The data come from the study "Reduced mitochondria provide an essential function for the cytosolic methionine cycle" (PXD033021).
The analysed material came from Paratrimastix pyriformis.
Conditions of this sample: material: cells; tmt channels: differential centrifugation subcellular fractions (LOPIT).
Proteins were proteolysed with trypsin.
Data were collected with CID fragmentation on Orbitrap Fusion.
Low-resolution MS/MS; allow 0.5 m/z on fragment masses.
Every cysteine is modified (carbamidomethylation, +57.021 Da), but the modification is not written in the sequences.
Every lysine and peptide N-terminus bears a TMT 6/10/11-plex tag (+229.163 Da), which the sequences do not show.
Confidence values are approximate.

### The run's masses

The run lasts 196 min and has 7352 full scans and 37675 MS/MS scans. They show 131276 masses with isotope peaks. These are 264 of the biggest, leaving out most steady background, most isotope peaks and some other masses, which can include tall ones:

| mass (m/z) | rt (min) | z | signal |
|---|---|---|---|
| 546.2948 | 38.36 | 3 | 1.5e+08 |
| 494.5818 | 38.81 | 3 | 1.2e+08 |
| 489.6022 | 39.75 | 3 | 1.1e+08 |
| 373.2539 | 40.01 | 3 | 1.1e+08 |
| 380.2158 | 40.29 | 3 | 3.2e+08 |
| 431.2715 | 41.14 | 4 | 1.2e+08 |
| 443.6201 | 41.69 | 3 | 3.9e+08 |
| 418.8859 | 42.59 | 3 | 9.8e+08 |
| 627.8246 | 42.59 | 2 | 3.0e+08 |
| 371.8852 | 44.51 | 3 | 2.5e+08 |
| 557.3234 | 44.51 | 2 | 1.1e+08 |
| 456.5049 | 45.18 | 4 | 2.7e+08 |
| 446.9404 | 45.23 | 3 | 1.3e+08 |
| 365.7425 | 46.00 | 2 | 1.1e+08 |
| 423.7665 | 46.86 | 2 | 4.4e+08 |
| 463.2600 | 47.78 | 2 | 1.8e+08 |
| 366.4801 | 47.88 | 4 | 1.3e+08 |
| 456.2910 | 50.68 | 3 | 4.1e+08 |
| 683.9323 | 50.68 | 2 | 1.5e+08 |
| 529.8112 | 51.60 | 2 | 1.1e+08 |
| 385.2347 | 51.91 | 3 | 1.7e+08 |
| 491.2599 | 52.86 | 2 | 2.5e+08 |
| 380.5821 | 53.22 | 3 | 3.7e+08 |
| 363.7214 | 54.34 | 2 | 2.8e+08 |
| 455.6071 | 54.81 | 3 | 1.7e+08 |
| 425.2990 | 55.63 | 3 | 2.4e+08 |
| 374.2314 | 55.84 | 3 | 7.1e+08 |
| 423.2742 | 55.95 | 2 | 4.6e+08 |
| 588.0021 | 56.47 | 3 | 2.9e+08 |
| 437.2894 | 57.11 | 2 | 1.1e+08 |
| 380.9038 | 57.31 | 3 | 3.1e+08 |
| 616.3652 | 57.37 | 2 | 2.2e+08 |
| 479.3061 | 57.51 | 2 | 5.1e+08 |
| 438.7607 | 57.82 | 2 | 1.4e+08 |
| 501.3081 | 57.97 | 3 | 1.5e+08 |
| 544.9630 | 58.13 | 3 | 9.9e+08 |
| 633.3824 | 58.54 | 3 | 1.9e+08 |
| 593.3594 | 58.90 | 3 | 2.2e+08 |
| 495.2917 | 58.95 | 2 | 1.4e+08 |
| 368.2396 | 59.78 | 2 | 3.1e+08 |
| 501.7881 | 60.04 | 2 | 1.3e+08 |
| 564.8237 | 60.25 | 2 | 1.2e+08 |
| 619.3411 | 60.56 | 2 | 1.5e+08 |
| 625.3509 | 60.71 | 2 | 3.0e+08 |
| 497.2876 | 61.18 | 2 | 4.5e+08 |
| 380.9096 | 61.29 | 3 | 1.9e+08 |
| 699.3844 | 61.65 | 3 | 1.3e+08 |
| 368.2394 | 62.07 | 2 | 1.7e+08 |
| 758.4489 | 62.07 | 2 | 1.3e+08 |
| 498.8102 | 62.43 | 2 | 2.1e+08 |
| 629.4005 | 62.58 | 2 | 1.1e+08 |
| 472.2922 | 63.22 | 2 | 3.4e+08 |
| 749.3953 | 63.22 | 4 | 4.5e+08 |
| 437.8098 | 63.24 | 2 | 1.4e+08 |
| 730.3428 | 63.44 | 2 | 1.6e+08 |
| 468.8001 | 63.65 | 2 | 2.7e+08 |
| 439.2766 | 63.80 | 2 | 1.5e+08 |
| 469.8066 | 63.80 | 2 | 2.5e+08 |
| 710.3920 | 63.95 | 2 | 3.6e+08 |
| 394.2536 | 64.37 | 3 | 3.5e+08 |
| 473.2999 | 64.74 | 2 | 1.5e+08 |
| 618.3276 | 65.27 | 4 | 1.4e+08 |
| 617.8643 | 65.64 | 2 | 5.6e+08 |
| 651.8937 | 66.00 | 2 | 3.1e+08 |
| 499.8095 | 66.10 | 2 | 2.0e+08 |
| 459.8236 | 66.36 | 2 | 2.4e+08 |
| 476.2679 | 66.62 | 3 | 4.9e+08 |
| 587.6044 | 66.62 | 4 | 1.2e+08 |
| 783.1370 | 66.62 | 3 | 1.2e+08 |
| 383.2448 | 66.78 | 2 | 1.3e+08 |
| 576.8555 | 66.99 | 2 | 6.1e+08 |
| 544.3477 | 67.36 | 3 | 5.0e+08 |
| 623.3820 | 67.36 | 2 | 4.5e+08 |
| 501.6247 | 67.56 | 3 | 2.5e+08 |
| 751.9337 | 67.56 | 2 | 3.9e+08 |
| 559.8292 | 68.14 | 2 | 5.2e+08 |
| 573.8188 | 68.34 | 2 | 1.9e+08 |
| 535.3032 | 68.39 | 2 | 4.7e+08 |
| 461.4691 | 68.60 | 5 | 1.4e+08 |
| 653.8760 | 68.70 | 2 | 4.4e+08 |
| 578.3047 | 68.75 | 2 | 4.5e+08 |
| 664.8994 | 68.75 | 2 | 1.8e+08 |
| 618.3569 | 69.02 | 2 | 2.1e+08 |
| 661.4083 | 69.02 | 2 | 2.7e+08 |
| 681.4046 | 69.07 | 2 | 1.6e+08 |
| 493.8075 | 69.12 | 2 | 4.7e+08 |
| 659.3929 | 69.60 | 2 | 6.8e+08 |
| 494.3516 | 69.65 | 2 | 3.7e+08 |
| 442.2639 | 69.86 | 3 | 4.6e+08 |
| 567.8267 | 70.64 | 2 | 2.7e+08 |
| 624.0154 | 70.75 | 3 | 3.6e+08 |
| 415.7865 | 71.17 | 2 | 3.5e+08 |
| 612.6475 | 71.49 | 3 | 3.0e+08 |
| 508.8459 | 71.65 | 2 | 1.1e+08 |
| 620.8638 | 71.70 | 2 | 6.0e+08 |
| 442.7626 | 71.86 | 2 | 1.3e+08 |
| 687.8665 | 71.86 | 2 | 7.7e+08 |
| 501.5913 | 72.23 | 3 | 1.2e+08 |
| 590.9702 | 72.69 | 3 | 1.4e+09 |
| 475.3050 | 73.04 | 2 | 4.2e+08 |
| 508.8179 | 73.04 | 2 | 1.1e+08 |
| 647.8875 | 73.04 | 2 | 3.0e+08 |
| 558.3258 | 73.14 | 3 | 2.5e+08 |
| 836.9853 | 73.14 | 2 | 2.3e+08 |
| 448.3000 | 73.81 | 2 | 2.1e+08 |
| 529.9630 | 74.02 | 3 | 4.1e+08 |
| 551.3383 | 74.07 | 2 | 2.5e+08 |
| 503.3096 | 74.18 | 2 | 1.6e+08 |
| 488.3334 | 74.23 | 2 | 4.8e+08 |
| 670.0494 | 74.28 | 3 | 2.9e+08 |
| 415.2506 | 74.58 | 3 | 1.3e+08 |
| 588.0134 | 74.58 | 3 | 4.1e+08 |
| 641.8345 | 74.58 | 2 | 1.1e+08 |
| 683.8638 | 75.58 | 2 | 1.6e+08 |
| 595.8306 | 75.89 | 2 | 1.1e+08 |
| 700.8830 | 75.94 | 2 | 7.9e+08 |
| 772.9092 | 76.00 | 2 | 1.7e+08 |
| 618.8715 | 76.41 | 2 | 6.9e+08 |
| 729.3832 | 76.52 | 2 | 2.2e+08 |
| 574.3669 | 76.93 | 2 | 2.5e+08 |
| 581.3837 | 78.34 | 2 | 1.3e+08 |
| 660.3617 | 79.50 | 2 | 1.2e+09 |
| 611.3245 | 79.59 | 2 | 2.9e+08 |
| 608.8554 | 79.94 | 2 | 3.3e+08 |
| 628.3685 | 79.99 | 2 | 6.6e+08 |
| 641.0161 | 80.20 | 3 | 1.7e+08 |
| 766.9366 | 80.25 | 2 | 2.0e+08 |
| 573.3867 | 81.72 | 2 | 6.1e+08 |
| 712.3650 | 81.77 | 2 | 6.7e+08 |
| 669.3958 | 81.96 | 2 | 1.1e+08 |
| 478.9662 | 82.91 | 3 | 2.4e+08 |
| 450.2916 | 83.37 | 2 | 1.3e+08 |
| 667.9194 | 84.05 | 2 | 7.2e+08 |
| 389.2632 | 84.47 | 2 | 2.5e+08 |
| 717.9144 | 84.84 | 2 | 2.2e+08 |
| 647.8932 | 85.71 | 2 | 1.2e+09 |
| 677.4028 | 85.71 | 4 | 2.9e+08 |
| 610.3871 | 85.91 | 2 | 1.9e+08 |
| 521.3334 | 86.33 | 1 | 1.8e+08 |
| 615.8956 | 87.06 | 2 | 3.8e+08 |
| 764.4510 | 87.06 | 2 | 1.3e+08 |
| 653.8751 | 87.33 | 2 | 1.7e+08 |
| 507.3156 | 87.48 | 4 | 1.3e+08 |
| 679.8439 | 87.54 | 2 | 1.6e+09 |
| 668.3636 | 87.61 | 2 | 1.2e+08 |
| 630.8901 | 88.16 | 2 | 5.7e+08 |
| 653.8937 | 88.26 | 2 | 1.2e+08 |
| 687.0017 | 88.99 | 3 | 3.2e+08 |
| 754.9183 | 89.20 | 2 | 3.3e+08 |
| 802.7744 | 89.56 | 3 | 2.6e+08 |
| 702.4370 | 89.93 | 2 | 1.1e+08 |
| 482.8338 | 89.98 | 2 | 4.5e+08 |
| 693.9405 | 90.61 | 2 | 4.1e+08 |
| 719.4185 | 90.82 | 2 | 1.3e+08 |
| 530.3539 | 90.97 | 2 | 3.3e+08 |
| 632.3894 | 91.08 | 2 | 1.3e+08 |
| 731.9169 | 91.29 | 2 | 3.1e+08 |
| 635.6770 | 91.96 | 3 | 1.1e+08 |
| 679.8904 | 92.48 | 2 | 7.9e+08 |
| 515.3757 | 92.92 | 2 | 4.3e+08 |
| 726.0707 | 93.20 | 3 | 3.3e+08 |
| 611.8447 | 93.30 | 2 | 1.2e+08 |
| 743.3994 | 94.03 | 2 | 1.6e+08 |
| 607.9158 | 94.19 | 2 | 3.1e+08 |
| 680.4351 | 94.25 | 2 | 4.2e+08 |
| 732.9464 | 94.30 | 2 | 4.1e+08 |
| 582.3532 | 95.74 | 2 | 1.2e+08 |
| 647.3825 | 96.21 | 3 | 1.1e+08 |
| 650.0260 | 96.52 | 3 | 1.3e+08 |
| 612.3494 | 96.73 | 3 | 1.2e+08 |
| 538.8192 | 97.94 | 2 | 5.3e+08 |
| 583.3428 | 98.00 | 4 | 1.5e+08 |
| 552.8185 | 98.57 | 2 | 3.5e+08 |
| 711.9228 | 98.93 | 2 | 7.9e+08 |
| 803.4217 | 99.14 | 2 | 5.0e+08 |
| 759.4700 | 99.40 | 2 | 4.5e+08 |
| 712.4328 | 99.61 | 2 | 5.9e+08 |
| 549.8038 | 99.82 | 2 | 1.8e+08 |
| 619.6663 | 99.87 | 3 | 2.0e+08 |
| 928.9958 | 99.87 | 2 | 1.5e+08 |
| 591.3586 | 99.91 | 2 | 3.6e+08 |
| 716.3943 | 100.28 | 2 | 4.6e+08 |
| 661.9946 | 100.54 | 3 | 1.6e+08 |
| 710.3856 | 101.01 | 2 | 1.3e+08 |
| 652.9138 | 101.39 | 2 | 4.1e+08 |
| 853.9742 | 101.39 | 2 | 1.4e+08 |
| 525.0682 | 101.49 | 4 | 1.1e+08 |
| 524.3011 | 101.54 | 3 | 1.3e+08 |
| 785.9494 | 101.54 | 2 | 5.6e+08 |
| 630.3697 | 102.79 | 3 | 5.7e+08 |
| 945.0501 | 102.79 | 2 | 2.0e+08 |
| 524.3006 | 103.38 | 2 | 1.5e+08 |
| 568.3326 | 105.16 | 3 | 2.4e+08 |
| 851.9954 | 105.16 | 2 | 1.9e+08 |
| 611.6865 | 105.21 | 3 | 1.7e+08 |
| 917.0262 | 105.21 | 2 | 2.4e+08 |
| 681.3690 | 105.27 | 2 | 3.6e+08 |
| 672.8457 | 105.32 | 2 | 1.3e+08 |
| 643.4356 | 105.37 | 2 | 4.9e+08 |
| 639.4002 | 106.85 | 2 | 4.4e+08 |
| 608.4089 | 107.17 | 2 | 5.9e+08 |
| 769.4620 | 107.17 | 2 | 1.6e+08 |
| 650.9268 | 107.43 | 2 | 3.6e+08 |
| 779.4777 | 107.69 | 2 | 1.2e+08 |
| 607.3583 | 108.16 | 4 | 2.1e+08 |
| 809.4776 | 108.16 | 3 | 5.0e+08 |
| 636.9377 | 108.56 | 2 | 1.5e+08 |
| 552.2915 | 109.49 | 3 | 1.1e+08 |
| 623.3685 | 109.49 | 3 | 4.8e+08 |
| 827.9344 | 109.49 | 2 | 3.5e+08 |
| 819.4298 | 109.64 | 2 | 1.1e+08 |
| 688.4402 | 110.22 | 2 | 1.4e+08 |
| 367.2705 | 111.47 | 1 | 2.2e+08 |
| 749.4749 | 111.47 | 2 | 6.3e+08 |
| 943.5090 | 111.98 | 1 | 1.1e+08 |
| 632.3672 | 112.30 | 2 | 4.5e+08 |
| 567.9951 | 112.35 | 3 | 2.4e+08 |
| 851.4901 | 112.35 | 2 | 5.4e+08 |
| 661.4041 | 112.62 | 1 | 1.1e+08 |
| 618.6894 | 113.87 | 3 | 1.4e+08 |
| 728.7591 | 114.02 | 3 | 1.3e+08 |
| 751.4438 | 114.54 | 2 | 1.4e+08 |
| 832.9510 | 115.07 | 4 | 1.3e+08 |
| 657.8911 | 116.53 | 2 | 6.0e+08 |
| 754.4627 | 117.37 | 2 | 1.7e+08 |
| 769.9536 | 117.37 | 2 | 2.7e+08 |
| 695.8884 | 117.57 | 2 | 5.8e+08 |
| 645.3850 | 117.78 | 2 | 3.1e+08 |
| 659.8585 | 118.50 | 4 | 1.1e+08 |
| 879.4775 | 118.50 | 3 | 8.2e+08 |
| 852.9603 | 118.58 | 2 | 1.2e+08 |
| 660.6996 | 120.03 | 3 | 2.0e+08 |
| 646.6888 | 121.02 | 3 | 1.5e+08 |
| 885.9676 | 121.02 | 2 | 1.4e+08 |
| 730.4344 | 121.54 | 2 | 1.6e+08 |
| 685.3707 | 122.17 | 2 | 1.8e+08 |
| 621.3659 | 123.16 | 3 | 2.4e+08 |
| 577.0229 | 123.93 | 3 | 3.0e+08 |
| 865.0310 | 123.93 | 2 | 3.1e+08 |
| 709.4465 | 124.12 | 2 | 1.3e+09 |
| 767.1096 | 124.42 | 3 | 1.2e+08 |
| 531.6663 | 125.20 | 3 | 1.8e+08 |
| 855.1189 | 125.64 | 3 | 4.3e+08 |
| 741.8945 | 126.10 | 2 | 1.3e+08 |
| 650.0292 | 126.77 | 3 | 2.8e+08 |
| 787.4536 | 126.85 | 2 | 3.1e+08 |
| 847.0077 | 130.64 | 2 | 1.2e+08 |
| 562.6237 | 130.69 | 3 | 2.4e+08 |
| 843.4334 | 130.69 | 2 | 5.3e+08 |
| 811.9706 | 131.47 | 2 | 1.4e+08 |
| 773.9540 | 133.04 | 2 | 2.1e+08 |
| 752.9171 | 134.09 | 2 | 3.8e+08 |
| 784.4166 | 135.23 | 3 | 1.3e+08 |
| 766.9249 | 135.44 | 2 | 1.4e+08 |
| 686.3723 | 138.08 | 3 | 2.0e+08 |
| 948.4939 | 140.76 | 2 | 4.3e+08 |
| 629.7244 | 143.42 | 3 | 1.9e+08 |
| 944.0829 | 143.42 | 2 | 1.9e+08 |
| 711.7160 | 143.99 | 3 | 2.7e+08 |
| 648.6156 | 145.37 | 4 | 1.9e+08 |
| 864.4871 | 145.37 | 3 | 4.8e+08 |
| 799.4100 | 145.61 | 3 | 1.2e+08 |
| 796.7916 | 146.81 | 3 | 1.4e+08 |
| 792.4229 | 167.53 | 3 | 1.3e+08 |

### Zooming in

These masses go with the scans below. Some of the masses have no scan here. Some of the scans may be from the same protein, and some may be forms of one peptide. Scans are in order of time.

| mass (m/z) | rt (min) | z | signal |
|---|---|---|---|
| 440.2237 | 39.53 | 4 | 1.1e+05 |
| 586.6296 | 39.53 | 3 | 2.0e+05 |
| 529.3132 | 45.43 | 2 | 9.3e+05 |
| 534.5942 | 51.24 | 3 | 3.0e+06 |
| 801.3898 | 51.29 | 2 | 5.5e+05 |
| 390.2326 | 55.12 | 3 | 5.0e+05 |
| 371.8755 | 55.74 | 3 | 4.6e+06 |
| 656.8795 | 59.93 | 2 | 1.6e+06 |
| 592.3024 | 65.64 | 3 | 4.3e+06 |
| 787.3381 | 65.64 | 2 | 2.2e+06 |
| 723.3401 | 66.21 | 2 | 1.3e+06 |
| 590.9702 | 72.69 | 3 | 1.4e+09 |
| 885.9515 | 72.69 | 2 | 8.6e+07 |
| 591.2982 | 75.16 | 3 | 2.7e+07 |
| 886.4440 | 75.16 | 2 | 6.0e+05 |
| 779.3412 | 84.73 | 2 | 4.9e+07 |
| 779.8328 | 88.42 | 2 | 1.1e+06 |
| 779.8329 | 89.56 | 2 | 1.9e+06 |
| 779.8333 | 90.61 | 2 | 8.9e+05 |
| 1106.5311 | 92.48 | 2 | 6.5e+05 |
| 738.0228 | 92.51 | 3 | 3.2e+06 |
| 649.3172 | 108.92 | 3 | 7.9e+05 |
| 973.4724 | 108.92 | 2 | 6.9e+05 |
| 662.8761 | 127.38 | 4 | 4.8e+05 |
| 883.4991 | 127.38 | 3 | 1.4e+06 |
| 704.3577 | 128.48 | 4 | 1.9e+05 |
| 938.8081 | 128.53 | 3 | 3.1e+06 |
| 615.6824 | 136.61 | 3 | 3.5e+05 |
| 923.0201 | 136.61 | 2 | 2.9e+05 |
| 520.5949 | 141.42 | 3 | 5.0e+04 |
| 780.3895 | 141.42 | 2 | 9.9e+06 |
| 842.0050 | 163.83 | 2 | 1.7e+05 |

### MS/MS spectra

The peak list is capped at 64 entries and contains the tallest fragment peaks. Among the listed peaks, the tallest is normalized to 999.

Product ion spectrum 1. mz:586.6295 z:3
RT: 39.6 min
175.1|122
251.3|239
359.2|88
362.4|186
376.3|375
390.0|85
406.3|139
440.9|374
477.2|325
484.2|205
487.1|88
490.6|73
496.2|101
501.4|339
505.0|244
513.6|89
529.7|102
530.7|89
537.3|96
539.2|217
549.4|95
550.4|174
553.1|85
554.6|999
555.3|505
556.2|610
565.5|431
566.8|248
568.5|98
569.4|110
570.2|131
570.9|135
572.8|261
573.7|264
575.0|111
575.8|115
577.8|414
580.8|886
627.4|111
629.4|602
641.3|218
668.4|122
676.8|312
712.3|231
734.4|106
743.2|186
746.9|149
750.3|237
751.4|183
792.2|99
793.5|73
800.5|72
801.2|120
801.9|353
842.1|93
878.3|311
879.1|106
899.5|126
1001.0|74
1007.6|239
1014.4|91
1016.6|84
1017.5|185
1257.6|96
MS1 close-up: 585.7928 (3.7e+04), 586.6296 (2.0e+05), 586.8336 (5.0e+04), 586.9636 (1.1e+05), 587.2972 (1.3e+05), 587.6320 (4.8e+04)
First choice: RDIHEQCLAACR
Confidence in the match: secure
From: Glutamate dehydrogenase (PAPYR_6291, A0ABQ8UHX7)
Peak assignments: [(175.1, "y1+"), (251.3, "b2++"), (406.3, "y3+"), (440.9, "b5++"), (477.2, "y4+"), (501.4, "b2+"), (505.0, "b6++"), (572.8, "y9++"), (575.8, "b7-H2O++"), (580.8, "parent-H2O+++"), (629.4, "y10++"), (641.3, "b8++"), (676.8, "b9++"), (712.3, "b10++"), (734.4, "b4-NH3+"), (750.3, "y6+"), (878.3, "y7+"), (879.1, "y7+ M+1"), (1007.6, "y8+"), (1257.6, "y10+")]

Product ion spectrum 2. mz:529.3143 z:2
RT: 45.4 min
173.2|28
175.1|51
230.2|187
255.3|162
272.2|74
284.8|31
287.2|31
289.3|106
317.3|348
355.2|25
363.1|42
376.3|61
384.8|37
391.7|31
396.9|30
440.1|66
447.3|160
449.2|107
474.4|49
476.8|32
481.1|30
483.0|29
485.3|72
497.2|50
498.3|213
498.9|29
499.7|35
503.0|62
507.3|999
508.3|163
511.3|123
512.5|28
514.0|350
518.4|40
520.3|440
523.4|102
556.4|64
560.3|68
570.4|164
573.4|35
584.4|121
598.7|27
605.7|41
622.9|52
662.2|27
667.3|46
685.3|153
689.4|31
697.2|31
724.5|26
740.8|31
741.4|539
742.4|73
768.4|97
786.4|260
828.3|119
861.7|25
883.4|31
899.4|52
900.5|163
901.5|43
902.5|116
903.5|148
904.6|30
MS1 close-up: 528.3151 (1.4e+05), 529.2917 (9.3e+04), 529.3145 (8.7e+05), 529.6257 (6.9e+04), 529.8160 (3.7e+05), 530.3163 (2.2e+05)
First choice: SPAVTTPR
Confidence in the match: secure
From: Protein kinase domain-containing protein (PAPYR_1743, A0ABQ8UTA0)
Peak assignments: [(175.1, "y1+"), (272.2, "y2+"), (287.2, "y5++"), (289.3, "a1+"), (317.3, "b1+"), (355.2, "y3-H2O+"), (474.4, "y4+"), (485.3, "b3+"), (520.3, "parent-H2O++"), (573.4, "y5+"), (584.4, "b4+"), (667.3, "b5-H2O+"), (685.3, "b5+"), (741.4, "y7+"), (742.4, "y7+ M+1"), (768.4, "b6-H2O+"), (786.4, "b6+"), (883.4, "b7+")]

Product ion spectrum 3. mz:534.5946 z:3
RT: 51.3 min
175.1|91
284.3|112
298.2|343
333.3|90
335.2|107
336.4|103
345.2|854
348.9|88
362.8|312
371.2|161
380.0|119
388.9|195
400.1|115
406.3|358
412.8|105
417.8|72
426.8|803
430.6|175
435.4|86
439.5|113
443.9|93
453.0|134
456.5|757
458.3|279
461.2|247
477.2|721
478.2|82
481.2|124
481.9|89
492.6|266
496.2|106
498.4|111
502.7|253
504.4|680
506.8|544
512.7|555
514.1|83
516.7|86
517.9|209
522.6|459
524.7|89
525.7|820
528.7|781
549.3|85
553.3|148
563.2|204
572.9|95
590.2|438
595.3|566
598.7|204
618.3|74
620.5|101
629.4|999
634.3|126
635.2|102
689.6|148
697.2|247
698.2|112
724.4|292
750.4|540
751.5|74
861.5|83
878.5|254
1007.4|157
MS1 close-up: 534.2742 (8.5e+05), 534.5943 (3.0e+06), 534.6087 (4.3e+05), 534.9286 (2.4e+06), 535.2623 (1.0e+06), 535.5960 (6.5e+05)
Relative to scan 1, the neutral mass is about 156.10 Da lighter. Shared peaks include scan 1's y1+, y3+, y4+, y6+, y7+, y8+, y9++ and y10++. Moved by the same mass, divided by the ion's charge: that scan's b2+ to 345.2 (b1+ here), b5++ to 362.8 (b4++ here), b6++ to 426.8 (b5++ here), b8++ to 563.2 (b7++ here), b9++ to 598.7 (b8++ here).
First choice: DIHEQCLAACR
Confidence in the match: secure
From: Glutamate dehydrogenase (PAPYR_6291, A0ABQ8UHX7)
Peak assignments: [(175.1, "y1+"), (298.2, "b3++"), (335.2, "y2+"), (345.2, "b1+"), (362.8, "b4++"), (406.3, "y3+"), (417.8, "b5-H2O++"), (426.8, "b5++"), (458.3, "b2+"), (477.2, "y4+"), (478.2, "y4+ M+1"), (504.4, "y8++"), (506.8, "b6++"), (528.7, "parent-H2O+++"), (563.2, "b7++"), (572.9, "y9++"), (595.3, "b3+"), (598.7, "b8++"), (629.4, "y10++"), (634.3, "b9++"), (724.4, "b4+"), (750.4, "y6+"), (751.5, "y6+ M+1"), (878.5, "y7+"), (1007.4, "y8+")]

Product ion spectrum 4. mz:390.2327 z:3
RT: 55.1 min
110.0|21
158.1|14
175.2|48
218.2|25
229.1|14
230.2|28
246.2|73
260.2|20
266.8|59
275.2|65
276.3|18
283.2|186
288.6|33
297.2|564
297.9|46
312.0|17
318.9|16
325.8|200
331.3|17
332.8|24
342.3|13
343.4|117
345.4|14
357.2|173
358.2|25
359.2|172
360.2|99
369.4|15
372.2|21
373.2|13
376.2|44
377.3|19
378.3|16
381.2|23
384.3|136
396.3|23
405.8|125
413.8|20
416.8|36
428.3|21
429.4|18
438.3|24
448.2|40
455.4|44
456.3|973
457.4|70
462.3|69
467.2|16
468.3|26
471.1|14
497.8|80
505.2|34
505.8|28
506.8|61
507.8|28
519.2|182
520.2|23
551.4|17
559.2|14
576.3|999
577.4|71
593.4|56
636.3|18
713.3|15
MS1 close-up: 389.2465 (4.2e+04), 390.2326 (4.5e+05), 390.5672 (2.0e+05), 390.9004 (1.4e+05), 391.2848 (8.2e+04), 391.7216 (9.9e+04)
First choice: ILHGCLAR
Confidence in the match: secure
From: Uncharacterized protein (PAPYR_2631, A0ABQ8UQQ4)
Peak assignments: [(110.0, "imm(H)"), (175.2, "y1+"), (246.2, "y2+"), (260.2, "y4++"), (288.6, "y5++"), (297.2, "b3++"), (325.8, "b4++"), (343.4, "b1+"), (357.2, "y6++"), (359.2, "y3+"), (384.3, "parent-H2O+++"), (405.8, "b5++"), (428.3, "a2+"), (438.3, "b2-H2O+"), (456.3, "b2+"), (457.4, "b2+ M+1"), (462.3, "b6++"), (497.8, "b7++"), (519.2, "y4+"), (520.2, "y4+ M+1"), (576.3, "y5+"), (577.4, "y5+ M+1"), (593.4, "b3+"), (713.3, "y6+")]

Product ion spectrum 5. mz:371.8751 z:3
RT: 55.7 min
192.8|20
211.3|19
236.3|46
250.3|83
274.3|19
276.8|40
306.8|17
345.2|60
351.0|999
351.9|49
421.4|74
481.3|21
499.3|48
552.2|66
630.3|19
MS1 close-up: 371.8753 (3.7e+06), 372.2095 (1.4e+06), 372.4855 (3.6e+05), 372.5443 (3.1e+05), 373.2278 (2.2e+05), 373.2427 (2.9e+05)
First choice: no reliable match

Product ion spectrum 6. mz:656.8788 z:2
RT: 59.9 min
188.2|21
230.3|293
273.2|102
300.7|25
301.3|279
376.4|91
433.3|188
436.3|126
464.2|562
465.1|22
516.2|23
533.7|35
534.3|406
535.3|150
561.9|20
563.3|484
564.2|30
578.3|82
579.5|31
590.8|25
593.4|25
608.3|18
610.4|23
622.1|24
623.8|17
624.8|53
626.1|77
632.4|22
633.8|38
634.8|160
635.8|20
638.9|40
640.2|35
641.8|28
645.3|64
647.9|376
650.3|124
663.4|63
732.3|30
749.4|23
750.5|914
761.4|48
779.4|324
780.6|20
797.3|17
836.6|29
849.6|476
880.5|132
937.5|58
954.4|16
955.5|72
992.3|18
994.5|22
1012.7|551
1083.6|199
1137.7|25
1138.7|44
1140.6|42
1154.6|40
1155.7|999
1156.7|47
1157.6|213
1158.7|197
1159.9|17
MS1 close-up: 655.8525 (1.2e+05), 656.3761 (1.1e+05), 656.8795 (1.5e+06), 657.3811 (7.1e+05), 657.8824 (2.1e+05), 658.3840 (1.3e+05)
First choice: no peptide assigned

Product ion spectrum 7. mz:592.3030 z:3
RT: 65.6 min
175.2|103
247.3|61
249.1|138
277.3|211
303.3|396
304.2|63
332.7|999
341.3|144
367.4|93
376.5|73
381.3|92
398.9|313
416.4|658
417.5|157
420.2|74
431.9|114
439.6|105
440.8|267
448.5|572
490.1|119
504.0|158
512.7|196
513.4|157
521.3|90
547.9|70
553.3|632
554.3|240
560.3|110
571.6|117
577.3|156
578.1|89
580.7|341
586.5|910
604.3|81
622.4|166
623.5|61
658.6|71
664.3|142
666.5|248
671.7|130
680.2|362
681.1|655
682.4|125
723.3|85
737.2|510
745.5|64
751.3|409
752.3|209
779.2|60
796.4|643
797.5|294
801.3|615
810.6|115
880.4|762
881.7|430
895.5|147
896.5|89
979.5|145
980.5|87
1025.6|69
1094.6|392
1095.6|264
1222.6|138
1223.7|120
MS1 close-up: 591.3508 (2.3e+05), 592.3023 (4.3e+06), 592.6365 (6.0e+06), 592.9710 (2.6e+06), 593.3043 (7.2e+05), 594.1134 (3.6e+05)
First choice: W[+3.9949]TTEEVDQHLQR
Confidence in the match: probable
From: Glutamate dehydrogenase (PAPYR_6291, A0ABQ8UHX7)
Peak assignments: [(175.2, "y1+"), (277.3, "y4++"), (303.3, "y2+"), (341.3, "y5++"), (398.9, "y6++"), (416.4, "y3+"), (417.5, "y3+ M+1"), (420.2, "b1+"), (440.8, "b5++"), (448.5, "y7++"), (490.1, "b6++"), (512.7, "y8++"), (521.3, "b2+"), (547.9, "b7++"), (553.3, "y4+"), (554.3, "y4+ M+1"), (577.3, "y9++"), (586.5, "parent-H2O+++"), (604.3, "b3-H2O+"), (622.4, "b3+"), (623.5, "b3+ M+1"), (664.3, "y5-NH3+"), (680.2, "b9++"), (737.2, "b10++"), (751.3, "b4+"), (752.3, "b4+ M+1"), (796.4, "y6+"), (797.5, "y6+ M+1"), (801.3, "b11++"), (880.4, "b5+"), (895.5, "y7+"), (896.5, "y7+ M+1"), (979.5, "b6+"), (980.5, "b6+ M+1"), (1094.6, "b7+"), (1095.6, "b7+ M+1"), (1222.6, "b8+"), (1223.7, "b8+ M+1")]

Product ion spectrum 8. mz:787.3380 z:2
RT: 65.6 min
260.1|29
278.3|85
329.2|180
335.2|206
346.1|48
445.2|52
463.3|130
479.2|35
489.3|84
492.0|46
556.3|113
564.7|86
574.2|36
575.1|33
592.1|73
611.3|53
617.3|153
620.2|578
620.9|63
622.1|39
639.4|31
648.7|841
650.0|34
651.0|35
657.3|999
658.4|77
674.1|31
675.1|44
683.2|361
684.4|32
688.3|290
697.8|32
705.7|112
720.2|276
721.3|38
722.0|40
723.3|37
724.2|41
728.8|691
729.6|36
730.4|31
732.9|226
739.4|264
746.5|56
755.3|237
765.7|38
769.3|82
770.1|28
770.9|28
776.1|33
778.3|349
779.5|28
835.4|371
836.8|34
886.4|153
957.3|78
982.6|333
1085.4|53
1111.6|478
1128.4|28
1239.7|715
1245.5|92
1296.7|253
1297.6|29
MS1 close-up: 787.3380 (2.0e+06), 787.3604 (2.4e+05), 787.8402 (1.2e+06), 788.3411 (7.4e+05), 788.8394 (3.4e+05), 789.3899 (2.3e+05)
First choice: VCQAM[+15.9949]M[+15.9949]EQGCV
Confidence in the match: secure
From: Glutamate dehydrogenase (PAPYR_6291, A0ABQ8UHX7)
Peak assignments: [(260.1, "y2-H2O+"), (278.3, "y2+"), (329.2, "b1+"), (335.2, "y3+"), (445.2, "y4-H2O+"), (463.3, "y4+"), (489.3, "b2+"), (617.3, "b3+"), (688.3, "b4+"), (739.4, "y6+"), (778.3, "parent-H2O++"), (835.4, "b5+"), (886.4, "y7+"), (982.6, "b6+"), (1085.4, "y9+"), (1111.6, "b7+"), (1239.7, "b8+"), (1245.5, "y10+"), (1296.7, "b9+"), (1297.6, "b9+ M+1")]

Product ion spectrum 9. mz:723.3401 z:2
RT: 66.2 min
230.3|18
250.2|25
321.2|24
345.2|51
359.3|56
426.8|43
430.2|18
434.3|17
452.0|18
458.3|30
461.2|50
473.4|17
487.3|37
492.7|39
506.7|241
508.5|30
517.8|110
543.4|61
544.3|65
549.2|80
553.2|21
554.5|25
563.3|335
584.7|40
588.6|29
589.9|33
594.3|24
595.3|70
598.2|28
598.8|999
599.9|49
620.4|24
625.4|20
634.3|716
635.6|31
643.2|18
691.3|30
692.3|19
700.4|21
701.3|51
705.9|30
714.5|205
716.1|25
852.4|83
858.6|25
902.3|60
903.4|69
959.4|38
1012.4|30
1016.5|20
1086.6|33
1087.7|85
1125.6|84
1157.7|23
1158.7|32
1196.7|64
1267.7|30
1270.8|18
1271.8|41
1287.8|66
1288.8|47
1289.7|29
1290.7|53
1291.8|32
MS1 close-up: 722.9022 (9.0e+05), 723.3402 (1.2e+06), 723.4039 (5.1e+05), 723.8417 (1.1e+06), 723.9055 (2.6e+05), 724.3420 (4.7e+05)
Compared with scan 3, this peptide measures about 156.10 Da lighter. Shared peaks include that scan's b1+, b2+, b3+, b6++, b7++, b8++ and b9++. Shifted by that mass: scan 3's y3+ to 250.2 (y2+ here), y4+ to 321.2 (y3+ here), y6+ to 594.3 (y5+ here).
First choice: DIHEQCLAAC
Confidence in the match: secure
From: Glutamate dehydrogenase (PAPYR_6291, A0ABQ8UHX7)
Peak assignments: [(250.2, "y2+"), (321.2, "y3+"), (345.2, "b1+"), (430.2, "a2+"), (434.3, "y4+"), (458.3, "b2+"), (506.7, "b6++"), (563.3, "b7++"), (594.3, "y5+"), (595.3, "b3+"), (598.8, "b8++"), (634.3, "b9++"), (714.5, "parent-H2O++"), (852.4, "b5+"), (1012.4, "b6+"), (1125.6, "b7+"), (1196.7, "b8+"), (1267.7, "b9+")]

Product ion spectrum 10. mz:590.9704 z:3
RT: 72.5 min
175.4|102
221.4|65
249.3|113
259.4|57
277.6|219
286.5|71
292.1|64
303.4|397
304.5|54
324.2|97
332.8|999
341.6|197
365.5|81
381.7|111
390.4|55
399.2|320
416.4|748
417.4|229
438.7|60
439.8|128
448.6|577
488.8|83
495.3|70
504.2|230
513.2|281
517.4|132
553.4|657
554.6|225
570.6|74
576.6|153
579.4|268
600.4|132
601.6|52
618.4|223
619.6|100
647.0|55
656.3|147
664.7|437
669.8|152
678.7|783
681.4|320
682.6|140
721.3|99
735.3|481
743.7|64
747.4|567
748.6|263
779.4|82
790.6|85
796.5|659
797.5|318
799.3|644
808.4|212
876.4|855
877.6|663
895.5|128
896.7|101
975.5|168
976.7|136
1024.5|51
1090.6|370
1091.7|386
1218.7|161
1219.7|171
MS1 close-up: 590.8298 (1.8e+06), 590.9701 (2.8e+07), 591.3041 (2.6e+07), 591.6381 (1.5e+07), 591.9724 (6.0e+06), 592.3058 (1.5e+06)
Relative to scan 7, this peptide measures about 4.00 Da lighter. Shared peaks include scan 7's y4+, y6+, y6++, y7+, y7++ and y8++. Moved by the same mass, divided by the ion's charge: scan 7's b2+ to 517.4, b3+ to 618.4, b4+ to 747.4, b5+ to 876.4, b5++ to 438.7.
First choice: WTTEEVDQHLQR
Confidence in the match: secure
From: Glutamate dehydrogenase (PAPYR_6291, A0ABQ8UHX7)
Peak assignments: [(259.4, "b2++"), (399.2, "y6++"), (416.4, "y3+ or b1+"), (438.7, "b5++"), (448.6, "y7++"), (513.2, "y8++"), (517.4, "b2+"), (553.4, "y4+"), (554.6, "y4+ M+1"), (600.4, "b3-H2O+"), (601.6, "b3-H2O+ M+1"), (618.4, "b3+"), (678.7, "y11++ or b9++"), (681.4, "y5+"), (735.3, "b10++"), (747.4, "b4+"), (748.6, "b4+ M+1"), (779.4, "y6-NH3+"), (796.5, "y6+"), (797.5, "y6+ M+1"), (799.3, "b11++"), (876.4, "b5+"), (895.5, "y7+"), (975.5, "b6+"), (1024.5, "y8+"), (1090.6, "b7+"), (1218.7, "b8+")]

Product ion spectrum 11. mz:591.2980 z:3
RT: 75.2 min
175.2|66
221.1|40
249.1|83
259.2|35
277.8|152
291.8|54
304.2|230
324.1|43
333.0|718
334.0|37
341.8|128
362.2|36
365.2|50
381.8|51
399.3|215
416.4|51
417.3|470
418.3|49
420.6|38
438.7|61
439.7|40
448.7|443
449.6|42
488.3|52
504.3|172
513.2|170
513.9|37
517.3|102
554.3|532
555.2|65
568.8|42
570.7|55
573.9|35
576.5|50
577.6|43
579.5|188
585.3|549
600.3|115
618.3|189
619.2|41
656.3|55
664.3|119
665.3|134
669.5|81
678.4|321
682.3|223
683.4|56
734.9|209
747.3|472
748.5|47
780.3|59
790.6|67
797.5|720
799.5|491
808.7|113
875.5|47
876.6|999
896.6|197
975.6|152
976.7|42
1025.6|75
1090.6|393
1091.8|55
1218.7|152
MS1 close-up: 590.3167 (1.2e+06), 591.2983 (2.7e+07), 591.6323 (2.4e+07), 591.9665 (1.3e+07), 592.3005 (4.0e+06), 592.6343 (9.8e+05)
Relative to scan 10, the neutral mass is about 0.98 Da heavier. The peaks in common include that scan's b5+, b6+, b7+, b8+, b10++, b11++, y7++ and y8++.
First choice: WTTEEVDQHLQ[+0.9840]R
Confidence in the match: secure
From: Glutamate dehydrogenase (PAPYR_6291, A0ABQ8UHX7)
Peak assignments: [(175.2, "y1+"), (277.8, "y4++"), (304.2, "y2+"), (341.8, "y5++"), (399.3, "y6++ or y3-H2O+"), (416.4, "b1+"), (417.3, "y3+"), (418.3, "y3+ M+1"), (448.7, "y7++"), (488.3, "b6++"), (504.3, "y8-H2O++"), (513.2, "y8++"), (517.3, "b2+"), (554.3, "y4+"), (555.2, "y4+ M+1"), (568.8, "y9-H2O++"), (585.3, "parent-H2O+++"), (600.3, "b3-H2O+"), (618.3, "b3+"), (619.2, "b3+ M+1"), (664.3, "y5-H2O+"), (665.3, "y5-NH3+"), (669.5, "b9-H2O++"), (678.4, "b9++"), (682.3, "y5+"), (683.4, "y5+ M+1"), (734.9, "b10++"), (747.3, "b4+"), (748.5, "b4+ M+1"), (797.5, "y6+"), (799.5, "b11++"), (876.6, "b5+"), (896.6, "y7+"), (975.6, "b6+"), (976.7, "b6+ M+1"), (1025.6, "y8+"), (1090.6, "b7+"), (1218.7, "b8+")]

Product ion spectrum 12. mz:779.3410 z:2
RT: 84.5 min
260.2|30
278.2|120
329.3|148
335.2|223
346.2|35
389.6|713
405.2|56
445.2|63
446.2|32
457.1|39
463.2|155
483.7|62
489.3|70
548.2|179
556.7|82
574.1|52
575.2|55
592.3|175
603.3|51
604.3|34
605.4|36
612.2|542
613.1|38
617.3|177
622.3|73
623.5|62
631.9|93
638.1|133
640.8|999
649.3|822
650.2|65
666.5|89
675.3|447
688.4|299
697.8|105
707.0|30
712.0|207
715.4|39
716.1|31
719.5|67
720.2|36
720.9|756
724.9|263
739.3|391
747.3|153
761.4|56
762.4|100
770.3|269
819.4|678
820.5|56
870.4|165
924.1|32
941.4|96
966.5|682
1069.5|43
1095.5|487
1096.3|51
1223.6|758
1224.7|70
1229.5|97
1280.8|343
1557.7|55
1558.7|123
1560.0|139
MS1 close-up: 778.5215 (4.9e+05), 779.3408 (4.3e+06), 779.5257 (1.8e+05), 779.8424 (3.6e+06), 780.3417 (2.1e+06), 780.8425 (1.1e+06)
Against scan 8, the neutral mass is about 15.99 Da lighter. Recurring here: that scan's b1+, b2+, b3+, b4+, y2+, y3+, y4+ and y6+. Shifted by that mass: scan 8's b5+ to 819.4, b6+ to 966.5, b7+ to 1095.5, b8+ to 1223.6, b9+ to 1280.8.
First choice: VCQAMM[+15.9949]EQGCV
Confidence in the match: secure
From: Glutamate dehydrogenase (PAPYR_6291, A0ABQ8UHX7)
Peak assignments: [(260.2, "y2-H2O+"), (278.2, "y2+"), (329.3, "b1+"), (335.2, "y3+"), (445.2, "y4-H2O+"), (463.2, "y4+"), (489.3, "b2+"), (575.2, "y5-NH3+"), (592.3, "y5+"), (617.3, "b3+"), (688.4, "b4+"), (739.3, "y6+"), (770.3, "parent-H2O++"), (819.4, "b5+"), (820.5, "b5+ M+1"), (870.4, "y7+"), (941.4, "y8+"), (966.5, "b6+"), (1069.5, "y9+"), (1095.5, "b7+"), (1096.3, "b7+ M+1"), (1223.6, "b8+"), (1224.7, "b8+ M+1"), (1229.5, "y10+"), (1280.8, "b9+")]

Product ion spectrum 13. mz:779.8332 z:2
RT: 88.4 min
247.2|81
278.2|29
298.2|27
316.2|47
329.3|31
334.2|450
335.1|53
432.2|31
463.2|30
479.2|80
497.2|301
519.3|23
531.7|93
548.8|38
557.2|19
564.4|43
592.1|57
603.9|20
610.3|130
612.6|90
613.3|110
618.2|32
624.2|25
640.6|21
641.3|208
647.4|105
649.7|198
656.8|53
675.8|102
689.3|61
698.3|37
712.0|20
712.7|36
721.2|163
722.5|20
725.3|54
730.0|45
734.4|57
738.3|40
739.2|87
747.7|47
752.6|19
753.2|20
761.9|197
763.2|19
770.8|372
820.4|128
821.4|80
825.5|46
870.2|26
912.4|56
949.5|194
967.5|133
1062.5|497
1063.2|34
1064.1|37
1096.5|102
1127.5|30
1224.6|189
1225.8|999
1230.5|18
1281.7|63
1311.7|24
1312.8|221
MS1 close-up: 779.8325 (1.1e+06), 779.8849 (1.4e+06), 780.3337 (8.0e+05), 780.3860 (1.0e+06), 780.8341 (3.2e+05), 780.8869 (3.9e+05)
Compared with scan 12, the neutral mass is about 0.98 Da heavier. Recurring here: that scan's b1+, y2+, y3+, y4+, y6+ and y7+.
First choice: VCQ[+0.9840]AMM[+15.9949]EQGCV
Confidence in the match: secure
From: Glutamate dehydrogenase (PAPYR_6291, A0ABQ8UHX7)
Peak assignments: [(278.2, "y2+"), (329.3, "b1+"), (335.1, "y3+"), (463.2, "y4+"), (618.2, "b3+"), (689.3, "b4+"), (739.2, "y6+"), (770.8, "parent-H2O++"), (820.4, "b5+"), (821.4, "b5+ M+1"), (870.2, "y7+"), (949.5, "b6-H2O+"), (967.5, "b6+"), (1096.5, "b7+"), (1224.6, "b8+"), (1281.7, "b9+")]

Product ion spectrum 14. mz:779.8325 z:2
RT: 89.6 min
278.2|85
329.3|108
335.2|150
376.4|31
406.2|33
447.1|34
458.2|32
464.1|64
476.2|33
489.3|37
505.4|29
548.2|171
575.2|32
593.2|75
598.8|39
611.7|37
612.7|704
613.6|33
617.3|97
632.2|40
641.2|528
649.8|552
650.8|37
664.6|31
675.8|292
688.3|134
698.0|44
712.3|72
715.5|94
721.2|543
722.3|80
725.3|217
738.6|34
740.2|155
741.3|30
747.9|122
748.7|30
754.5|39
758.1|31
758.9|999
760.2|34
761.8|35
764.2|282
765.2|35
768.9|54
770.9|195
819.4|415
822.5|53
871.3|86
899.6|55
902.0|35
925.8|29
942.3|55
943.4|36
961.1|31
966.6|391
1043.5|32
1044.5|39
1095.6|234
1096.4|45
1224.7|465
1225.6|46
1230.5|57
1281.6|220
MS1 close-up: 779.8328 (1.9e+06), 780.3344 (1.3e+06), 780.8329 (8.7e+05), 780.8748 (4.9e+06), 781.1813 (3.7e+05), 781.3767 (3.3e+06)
The same precursor as scan 13. A modification may sit on another residue here, which would move the fragments between the two sites. The peaks in common include that scan's b1+, b8+, b9+, y2+ and y3+.
First choice: VCQAMM[+15.9949]EQ[+0.9840]GCV
Confidence in the match: secure
From: Glutamate dehydrogenase (PAPYR_6291, A0ABQ8UHX7)
Peak assignments: [(278.2, "y2+"), (329.3, "b1+"), (335.2, "y3+"), (464.1, "y4+"), (489.3, "b2+"), (575.2, "y5-H2O+"), (593.2, "y5+"), (617.3, "b3+"), (688.3, "b4+"), (740.2, "y6+"), (741.3, "y6+ M+1"), (770.9, "parent-H2O++"), (819.4, "b5+"), (871.3, "y7+"), (942.3, "y8+"), (943.4, "y8+ M+1"), (966.6, "b6+"), (1095.6, "b7+"), (1096.4, "b7+ M+1"), (1224.7, "b8+"), (1225.6, "b8+ M+1"), (1230.5, "y10+"), (1281.6, "b9+")]

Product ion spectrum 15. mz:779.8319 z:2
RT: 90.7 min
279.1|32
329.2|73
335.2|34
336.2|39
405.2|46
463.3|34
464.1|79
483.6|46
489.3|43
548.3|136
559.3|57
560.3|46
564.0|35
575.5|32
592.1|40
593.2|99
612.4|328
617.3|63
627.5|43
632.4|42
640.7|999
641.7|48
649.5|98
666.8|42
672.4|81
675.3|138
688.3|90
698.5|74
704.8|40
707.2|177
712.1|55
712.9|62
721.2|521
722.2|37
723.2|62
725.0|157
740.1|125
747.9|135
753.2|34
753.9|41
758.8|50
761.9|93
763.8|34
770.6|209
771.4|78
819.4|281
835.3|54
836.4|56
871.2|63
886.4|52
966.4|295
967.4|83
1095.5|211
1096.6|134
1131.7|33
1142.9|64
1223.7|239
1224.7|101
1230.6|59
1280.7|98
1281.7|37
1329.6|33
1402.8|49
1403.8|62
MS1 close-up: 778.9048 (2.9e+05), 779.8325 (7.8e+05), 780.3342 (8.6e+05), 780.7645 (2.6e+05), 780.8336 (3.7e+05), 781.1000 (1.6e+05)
First choice: VCQAMM[+15.9949]EQ[+0.9840]GCV
Confidence in the match: uncertain
From: Glutamate dehydrogenase (PAPYR_6291, A0ABQ8UHX7), if the peptide is right
Peak assignments: [(329.2, "b1+"), (335.2, "y3+"), (464.1, "y4+"), (489.3, "b2+"), (593.2, "y5+"), (617.3, "b3+"), (688.3, "b4+"), (723.2, "y6-NH3+"), (740.1, "y6+"), (770.6, "parent-H2O++"), (819.4, "b5+"), (871.2, "y7+"), (966.4, "b6+"), (967.4, "b6+ M+1"), (1095.5, "b7+"), (1096.6, "b7+ M+1")]

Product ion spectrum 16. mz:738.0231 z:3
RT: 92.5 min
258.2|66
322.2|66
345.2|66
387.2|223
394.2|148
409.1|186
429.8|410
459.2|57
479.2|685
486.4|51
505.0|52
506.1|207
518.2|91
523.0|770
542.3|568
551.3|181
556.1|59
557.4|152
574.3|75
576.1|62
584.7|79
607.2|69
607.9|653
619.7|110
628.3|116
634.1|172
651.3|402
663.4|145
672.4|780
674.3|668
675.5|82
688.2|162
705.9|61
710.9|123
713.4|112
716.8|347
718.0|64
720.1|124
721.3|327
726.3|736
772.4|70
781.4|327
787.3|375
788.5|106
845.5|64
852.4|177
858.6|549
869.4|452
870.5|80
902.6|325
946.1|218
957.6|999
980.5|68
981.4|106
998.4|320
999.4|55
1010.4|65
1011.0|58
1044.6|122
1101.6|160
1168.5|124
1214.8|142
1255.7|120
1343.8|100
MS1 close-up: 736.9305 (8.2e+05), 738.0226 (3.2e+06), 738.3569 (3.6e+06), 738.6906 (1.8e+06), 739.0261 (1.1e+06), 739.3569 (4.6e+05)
First choice: ASN[+0.9840]AGGVAVSGLEMSQNSM[+15.9949]R
Confidence in the match: probable
From: Glutamate dehydrogenase (PAPYR_6291, A0ABQ8UHX7)
Peak assignments: [(322.2, "y2+"), (394.2, "b7++"), (409.1, "y3+"), (486.4, "b3-NH3+"), (506.1, "y4-NH3+"), (523.0, "b10++ or y4+"), (542.3, "b11-H2O++"), (551.3, "b11++"), (557.4, "b4-NH3+"), (574.3, "b4+"), (584.7, "y10++"), (607.9, "b12++"), (619.7, "y11-NH3++ or y11-H2O++"), (628.3, "y11++"), (634.1, "y5-NH3+"), (651.3, "y5+"), (663.4, "b13-H2O++"), (672.4, "b13++"), (688.2, "b6+"), (713.4, "y13++"), (772.4, "b15-H2O++"), (781.4, "b15++"), (787.3, "b7+"), (788.5, "b7+ M+1"), (845.5, "b16++"), (852.4, "y7-NH3+"), (858.6, "b8+"), (869.4, "y7+"), (870.5, "y7+ M+1"), (902.6, "b17++"), (946.1, "b18++"), (957.6, "b9+"), (980.5, "y8-H2O+"), (981.4, "y8-NH3+"), (998.4, "y8+"), (999.4, "y8+ M+1"), (1044.6, "b10+"), (1101.6, "b11+"), (1168.5, "y10+"), (1214.8, "b12+"), (1255.7, "y11+"), (1343.8, "b13+")]

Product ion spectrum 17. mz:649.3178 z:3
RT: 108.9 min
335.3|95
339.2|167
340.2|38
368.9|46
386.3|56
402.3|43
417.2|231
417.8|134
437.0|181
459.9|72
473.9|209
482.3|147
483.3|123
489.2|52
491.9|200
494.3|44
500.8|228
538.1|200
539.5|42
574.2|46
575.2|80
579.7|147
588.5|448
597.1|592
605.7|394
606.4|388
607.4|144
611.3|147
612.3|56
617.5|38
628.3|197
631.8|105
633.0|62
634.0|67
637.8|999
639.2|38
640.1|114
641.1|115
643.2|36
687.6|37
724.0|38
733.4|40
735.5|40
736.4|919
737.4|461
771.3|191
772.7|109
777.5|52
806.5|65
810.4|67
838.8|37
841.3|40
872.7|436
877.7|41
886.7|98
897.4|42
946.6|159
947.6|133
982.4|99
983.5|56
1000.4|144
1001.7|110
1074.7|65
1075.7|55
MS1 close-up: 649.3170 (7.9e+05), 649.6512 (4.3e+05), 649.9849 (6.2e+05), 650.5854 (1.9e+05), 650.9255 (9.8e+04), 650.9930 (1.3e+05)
First choice: YTLEPLQTCEFCR
Confidence in the match: secure
From: ThiF family protein (PAPYR_6469, A0ABQ8UKV1)
Peak assignments: [(335.3, "y2+"), (386.3, "y5++"), (437.0, "y6++"), (473.9, "b6++"), (482.3, "y3+"), (491.9, "y7-H2O++"), (494.3, "b2+"), (500.8, "y7++"), (538.1, "b7++"), (588.5, "b8++"), (605.7, "y9++"), (611.3, "y4+"), (612.3, "y4+ M+1"), (724.0, "b10-H2O++"), (736.4, "b4+"), (737.4, "b4+ M+1"), (771.3, "y5+"), (777.5, "y12++"), (806.5, "b11++"), (886.7, "b12++"), (946.6, "b6+"), (982.4, "y7-H2O+"), (1000.4, "y7+"), (1074.7, "b7+"), (1075.7, "b7+ M+1")]

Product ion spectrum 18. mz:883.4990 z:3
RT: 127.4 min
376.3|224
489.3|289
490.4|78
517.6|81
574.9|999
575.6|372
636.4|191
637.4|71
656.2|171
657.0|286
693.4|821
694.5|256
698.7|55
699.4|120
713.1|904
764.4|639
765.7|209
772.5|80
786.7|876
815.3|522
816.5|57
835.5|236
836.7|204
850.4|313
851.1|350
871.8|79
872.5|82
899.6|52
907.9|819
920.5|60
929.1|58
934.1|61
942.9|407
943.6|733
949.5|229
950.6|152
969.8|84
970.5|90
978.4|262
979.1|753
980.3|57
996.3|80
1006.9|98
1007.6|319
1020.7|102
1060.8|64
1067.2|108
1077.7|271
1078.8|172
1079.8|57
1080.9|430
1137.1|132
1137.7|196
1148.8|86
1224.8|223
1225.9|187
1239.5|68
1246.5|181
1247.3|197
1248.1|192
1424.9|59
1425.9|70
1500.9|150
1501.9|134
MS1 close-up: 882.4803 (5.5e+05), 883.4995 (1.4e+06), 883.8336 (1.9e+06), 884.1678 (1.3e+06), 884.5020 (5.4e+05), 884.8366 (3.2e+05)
First choice: FNKGQDYLFGANAAGFLK
Confidence in the match: secure
From: Glutamate dehydrogenase (PAPYR_6291, A0ABQ8UHX7)
Peak assignments: [(376.3, "y1+"), (489.3, "y2+"), (490.4, "y2+ M+1"), (517.6, "b5++"), (574.9, "b6++"), (636.4, "y3+"), (637.4, "y3+ M+1"), (656.2, "b7++"), (693.4, "y4+"), (694.5, "y4+ M+1"), (713.1, "b8++"), (764.4, "y5+"), (786.7, "b9++"), (815.3, "b10++"), (835.5, "y6+"), (850.4, "b11++"), (872.5, "y14++"), (907.9, "b12++"), (934.1, "b13-H2O++"), (942.9, "b13++"), (949.5, "y7+"), (950.6, "y7+ M+1"), (978.4, "b14++"), (1006.9, "b15++"), (1020.7, "y8+"), (1077.7, "y9+"), (1078.8, "y9+ M+1"), (1080.9, "b16++"), (1137.1, "b17++ or y17++"), (1224.8, "y10+"), (1225.9, "y10+ M+1"), (1424.9, "b8+"), (1500.9, "y12+"), (1501.9, "y12+ M+1")]

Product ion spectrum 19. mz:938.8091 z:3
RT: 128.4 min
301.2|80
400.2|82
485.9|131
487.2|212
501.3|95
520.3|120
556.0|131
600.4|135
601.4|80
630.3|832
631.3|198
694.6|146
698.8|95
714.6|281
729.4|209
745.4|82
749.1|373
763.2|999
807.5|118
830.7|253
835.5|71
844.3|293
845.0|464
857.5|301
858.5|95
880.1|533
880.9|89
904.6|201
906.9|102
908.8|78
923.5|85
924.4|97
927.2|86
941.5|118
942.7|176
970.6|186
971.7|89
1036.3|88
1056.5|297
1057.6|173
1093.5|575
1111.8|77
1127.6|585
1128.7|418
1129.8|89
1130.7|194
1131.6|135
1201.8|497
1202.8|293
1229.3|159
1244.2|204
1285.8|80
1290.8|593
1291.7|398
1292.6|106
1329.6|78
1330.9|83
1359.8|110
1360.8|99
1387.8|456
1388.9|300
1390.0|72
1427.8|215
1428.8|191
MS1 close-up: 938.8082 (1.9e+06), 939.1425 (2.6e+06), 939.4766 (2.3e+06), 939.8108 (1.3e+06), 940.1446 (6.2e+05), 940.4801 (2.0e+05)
First choice: VATVEQLCAWHYADPVDAAELAR
Confidence in the match: secure
From: Extracellular ribonuclease/nuclease fusion protein (PAPYR_3861, A0ABQ8UPC7)
Peak assignments: [(301.2, "a1+"), (400.2, "b2+"), (501.3, "b3+"), (600.4, "b4+"), (630.3, "y6+"), (631.3, "y6+ M+1"), (694.6, "b10++"), (714.6, "y13++"), (729.4, "b5+"), (745.4, "y7+"), (763.2, "b11++"), (807.5, "y14++"), (835.5, "b12-H2O++"), (844.3, "y8+ or b12++"), (857.5, "b6+"), (858.5, "b6+ M+1"), (880.1, "b13++"), (941.5, "y9+"), (970.6, "b7+"), (971.7, "b7+ M+1"), (1056.5, "y10+"), (1057.6, "y10+ M+1"), (1093.5, "b17++"), (1127.6, "y11+"), (1130.7, "b8+"), (1131.6, "b8+ M+1"), (1201.8, "b9+"), (1202.8, "b9+ M+1"), (1290.8, "y12+"), (1291.7, "y12+ M+1"), (1387.8, "b10+"), (1388.9, "b10+ M+1"), (1427.8, "y13+"), (1428.8, "y13+ M+1")]

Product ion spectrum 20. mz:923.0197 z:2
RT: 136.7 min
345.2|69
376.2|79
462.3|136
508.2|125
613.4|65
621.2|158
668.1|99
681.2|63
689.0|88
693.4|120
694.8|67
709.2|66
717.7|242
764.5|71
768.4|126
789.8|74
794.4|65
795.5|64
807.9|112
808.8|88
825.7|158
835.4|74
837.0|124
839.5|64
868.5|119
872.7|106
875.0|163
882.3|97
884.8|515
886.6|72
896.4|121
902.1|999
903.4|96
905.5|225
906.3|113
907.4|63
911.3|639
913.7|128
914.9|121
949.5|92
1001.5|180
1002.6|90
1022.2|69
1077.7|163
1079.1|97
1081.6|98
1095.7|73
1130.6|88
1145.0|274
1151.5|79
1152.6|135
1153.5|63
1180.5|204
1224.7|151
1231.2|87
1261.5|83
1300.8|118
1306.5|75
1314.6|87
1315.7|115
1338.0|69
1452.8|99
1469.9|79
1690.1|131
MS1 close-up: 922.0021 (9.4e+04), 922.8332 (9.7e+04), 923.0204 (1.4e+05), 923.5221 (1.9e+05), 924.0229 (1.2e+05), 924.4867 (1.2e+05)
Compared with scan 18, the neutral mass is about 803.45 Da lighter. Recurring here: that scan's y1+, y4+, y5+, y6+, y7+, y9+ and y10+. Shifted by that mass: scan 18's b8+ to 621.2 (b3+ here).
First choice: DYLFGANAAGFLK
Confidence in the match: secure
From: Glutamate dehydrogenase (PAPYR_6291, A0ABQ8UHX7)
Peak assignments: [(345.2, "b1+"), (376.2, "y1+"), (508.2, "b2+"), (621.2, "b3+"), (693.4, "y4+"), (764.5, "y5+"), (768.4, "b4+"), (835.4, "y6+"), (896.4, "b6+"), (949.5, "y7+"), (1077.7, "y9+"), (1081.6, "b8+"), (1152.6, "b9+"), (1153.5, "b9+ M+1"), (1224.7, "y10+"), (1338.0, "y11+"), (1452.8, "b12-NH3+"), (1469.9, "b12+")]

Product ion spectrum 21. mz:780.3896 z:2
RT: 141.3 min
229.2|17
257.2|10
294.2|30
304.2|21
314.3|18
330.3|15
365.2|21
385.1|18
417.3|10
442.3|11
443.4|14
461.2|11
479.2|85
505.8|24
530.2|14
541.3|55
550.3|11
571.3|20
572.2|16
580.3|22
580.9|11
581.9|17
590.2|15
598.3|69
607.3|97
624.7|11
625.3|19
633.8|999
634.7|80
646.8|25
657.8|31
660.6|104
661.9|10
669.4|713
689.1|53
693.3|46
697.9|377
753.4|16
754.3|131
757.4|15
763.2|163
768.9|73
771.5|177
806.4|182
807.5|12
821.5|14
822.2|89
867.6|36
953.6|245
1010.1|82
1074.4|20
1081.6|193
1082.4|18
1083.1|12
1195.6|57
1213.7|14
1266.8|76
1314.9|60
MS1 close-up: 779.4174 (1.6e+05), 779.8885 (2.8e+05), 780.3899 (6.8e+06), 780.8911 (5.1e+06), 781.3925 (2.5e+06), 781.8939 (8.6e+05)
First choice: GQDYLFGANAAGF
Confidence in the match: secure
From: Glutamate dehydrogenase (PAPYR_6291, A0ABQ8UHX7)
Peak assignments: [(294.2, "y3+"), (365.2, "y4+"), (479.2, "y5+"), (607.3, "y7+"), (693.3, "b4+"), (754.3, "y8+"), (771.5, "parent-H2O++"), (806.4, "b5+"), (807.5, "b5+ M+1"), (867.6, "y9+"), (953.6, "b6+"), (1081.6, "b8+"), (1195.6, "b9+"), (1266.8, "b10+")]

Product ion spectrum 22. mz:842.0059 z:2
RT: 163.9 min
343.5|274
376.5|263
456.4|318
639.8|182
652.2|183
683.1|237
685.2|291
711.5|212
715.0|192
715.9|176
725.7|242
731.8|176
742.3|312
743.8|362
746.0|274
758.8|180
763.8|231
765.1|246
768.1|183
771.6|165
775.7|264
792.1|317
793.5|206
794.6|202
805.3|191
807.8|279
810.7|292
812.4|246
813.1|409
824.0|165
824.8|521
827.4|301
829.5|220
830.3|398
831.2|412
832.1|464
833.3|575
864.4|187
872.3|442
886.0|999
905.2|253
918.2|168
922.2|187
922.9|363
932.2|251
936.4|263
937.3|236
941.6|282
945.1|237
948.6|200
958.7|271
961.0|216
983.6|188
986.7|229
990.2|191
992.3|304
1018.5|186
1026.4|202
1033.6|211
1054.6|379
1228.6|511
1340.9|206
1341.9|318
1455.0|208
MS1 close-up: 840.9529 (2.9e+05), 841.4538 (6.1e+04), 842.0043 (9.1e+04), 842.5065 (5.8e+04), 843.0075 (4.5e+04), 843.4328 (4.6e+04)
First choice: not identified

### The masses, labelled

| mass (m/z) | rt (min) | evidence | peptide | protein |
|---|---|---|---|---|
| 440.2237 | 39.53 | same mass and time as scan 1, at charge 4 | RDIHEQCLAACR | Glutamate dehydrogenase (A0ABQ8UHX7) |
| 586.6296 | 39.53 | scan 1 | RDIHEQCLAACR | Glutamate dehydrogenase (A0ABQ8UHX7) |
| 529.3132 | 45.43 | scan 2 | SPAVTTPR | Protein kinase domain-containing protein (A0ABQ8UTA0) |
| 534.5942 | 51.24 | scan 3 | DIHEQCLAACR | Glutamate dehydrogenase (A0ABQ8UHX7) |
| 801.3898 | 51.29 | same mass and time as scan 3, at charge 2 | DIHEQCLAACR | Glutamate dehydrogenase (A0ABQ8UHX7) |
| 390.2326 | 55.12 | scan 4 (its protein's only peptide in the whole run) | ILHGCLAR | Uncharacterized protein (A0ABQ8UQQ4) (rests on one peptide) |
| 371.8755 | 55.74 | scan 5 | not assigned | - |
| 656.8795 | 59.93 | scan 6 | not assigned | - |
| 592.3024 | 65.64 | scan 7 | W[+3.9949]TTEEVDQHLQR | Glutamate dehydrogenase (A0ABQ8UHX7) |
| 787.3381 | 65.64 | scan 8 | VCQAM[+15.9949]M[+15.9949]EQGCV | Glutamate dehydrogenase (A0ABQ8UHX7) |
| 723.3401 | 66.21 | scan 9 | DIHEQCLAAC | Glutamate dehydrogenase (A0ABQ8UHX7) |
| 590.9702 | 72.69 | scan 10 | WTTEEVDQHLQR | Glutamate dehydrogenase (A0ABQ8UHX7) |
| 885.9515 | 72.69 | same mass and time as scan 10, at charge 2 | WTTEEVDQHLQR | Glutamate dehydrogenase (A0ABQ8UHX7) |
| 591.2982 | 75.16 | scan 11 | WTTEEVDQHLQ[+0.9840]R | Glutamate dehydrogenase (A0ABQ8UHX7) |
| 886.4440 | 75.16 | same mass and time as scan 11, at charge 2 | WTTEEVDQHLQ[+0.9840]R | Glutamate dehydrogenase (A0ABQ8UHX7) |
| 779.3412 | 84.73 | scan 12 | VCQAMM[+15.9949]EQGCV | Glutamate dehydrogenase (A0ABQ8UHX7) |
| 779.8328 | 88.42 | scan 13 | VCQ[+0.9840]AMM[+15.9949]EQGCV | Glutamate dehydrogenase (A0ABQ8UHX7) |
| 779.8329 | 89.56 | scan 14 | VCQAMM[+15.9949]EQ[+0.9840]GCV | Glutamate dehydrogenase (A0ABQ8UHX7) |
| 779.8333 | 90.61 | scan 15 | VCQAMM[+15.9949]EQ[+0.9840]GCV (only a guess) | Glutamate dehydrogenase (A0ABQ8UHX7), if the peptide is right |
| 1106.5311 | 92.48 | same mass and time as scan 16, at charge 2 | ASN[+0.9840]AGGVAVSGLEMSQNSM[+15.9949]R | Glutamate dehydrogenase (A0ABQ8UHX7) |
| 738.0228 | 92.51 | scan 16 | ASN[+0.9840]AGGVAVSGLEMSQNSM[+15.9949]R | Glutamate dehydrogenase (A0ABQ8UHX7) |
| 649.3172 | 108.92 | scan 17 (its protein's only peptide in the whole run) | YTLEPLQTCEFCR | ThiF family protein (A0ABQ8UKV1) (rests on one peptide) |
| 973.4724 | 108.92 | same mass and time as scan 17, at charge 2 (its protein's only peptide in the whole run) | YTLEPLQTCEFCR | ThiF family protein (A0ABQ8UKV1) (rests on one peptide) |
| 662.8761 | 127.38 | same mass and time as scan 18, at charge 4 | FNKGQDYLFGANAAGFLK | Glutamate dehydrogenase (A0ABQ8UHX7) |
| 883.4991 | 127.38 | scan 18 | FNKGQDYLFGANAAGFLK | Glutamate dehydrogenase (A0ABQ8UHX7) |
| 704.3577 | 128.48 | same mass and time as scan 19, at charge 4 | VATVEQLCAWHYADPVDAAELAR | Extracellular ribonuclease/nuclease fusion protein (A0ABQ8UPC7) |
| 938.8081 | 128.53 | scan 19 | VATVEQLCAWHYADPVDAAELAR | Extracellular ribonuclease/nuclease fusion protein (A0ABQ8UPC7) |
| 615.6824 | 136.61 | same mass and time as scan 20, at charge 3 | DYLFGANAAGFLK | Glutamate dehydrogenase (A0ABQ8UHX7) |
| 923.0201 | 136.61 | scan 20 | DYLFGANAAGFLK | Glutamate dehydrogenase (A0ABQ8UHX7) |
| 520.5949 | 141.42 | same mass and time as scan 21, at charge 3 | GQDYLFGANAAGF | Glutamate dehydrogenase (A0ABQ8UHX7) |
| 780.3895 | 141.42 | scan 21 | GQDYLFGANAAGF | Glutamate dehydrogenase (A0ABQ8UHX7) |
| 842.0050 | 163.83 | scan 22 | not assigned | - |

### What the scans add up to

- Scans 1, 3, 7, 8, 9, 10, 11, 12, 13, 14, 16, 18, 20 and 21: 9 peptides of Glutamate dehydrogenase (PAPYR_6291, A0ABQ8UHX7). These scans cover residues 370-389, 392-403, 406-417 and 419-447 of its 447 residues. Scan 15 may belong here too.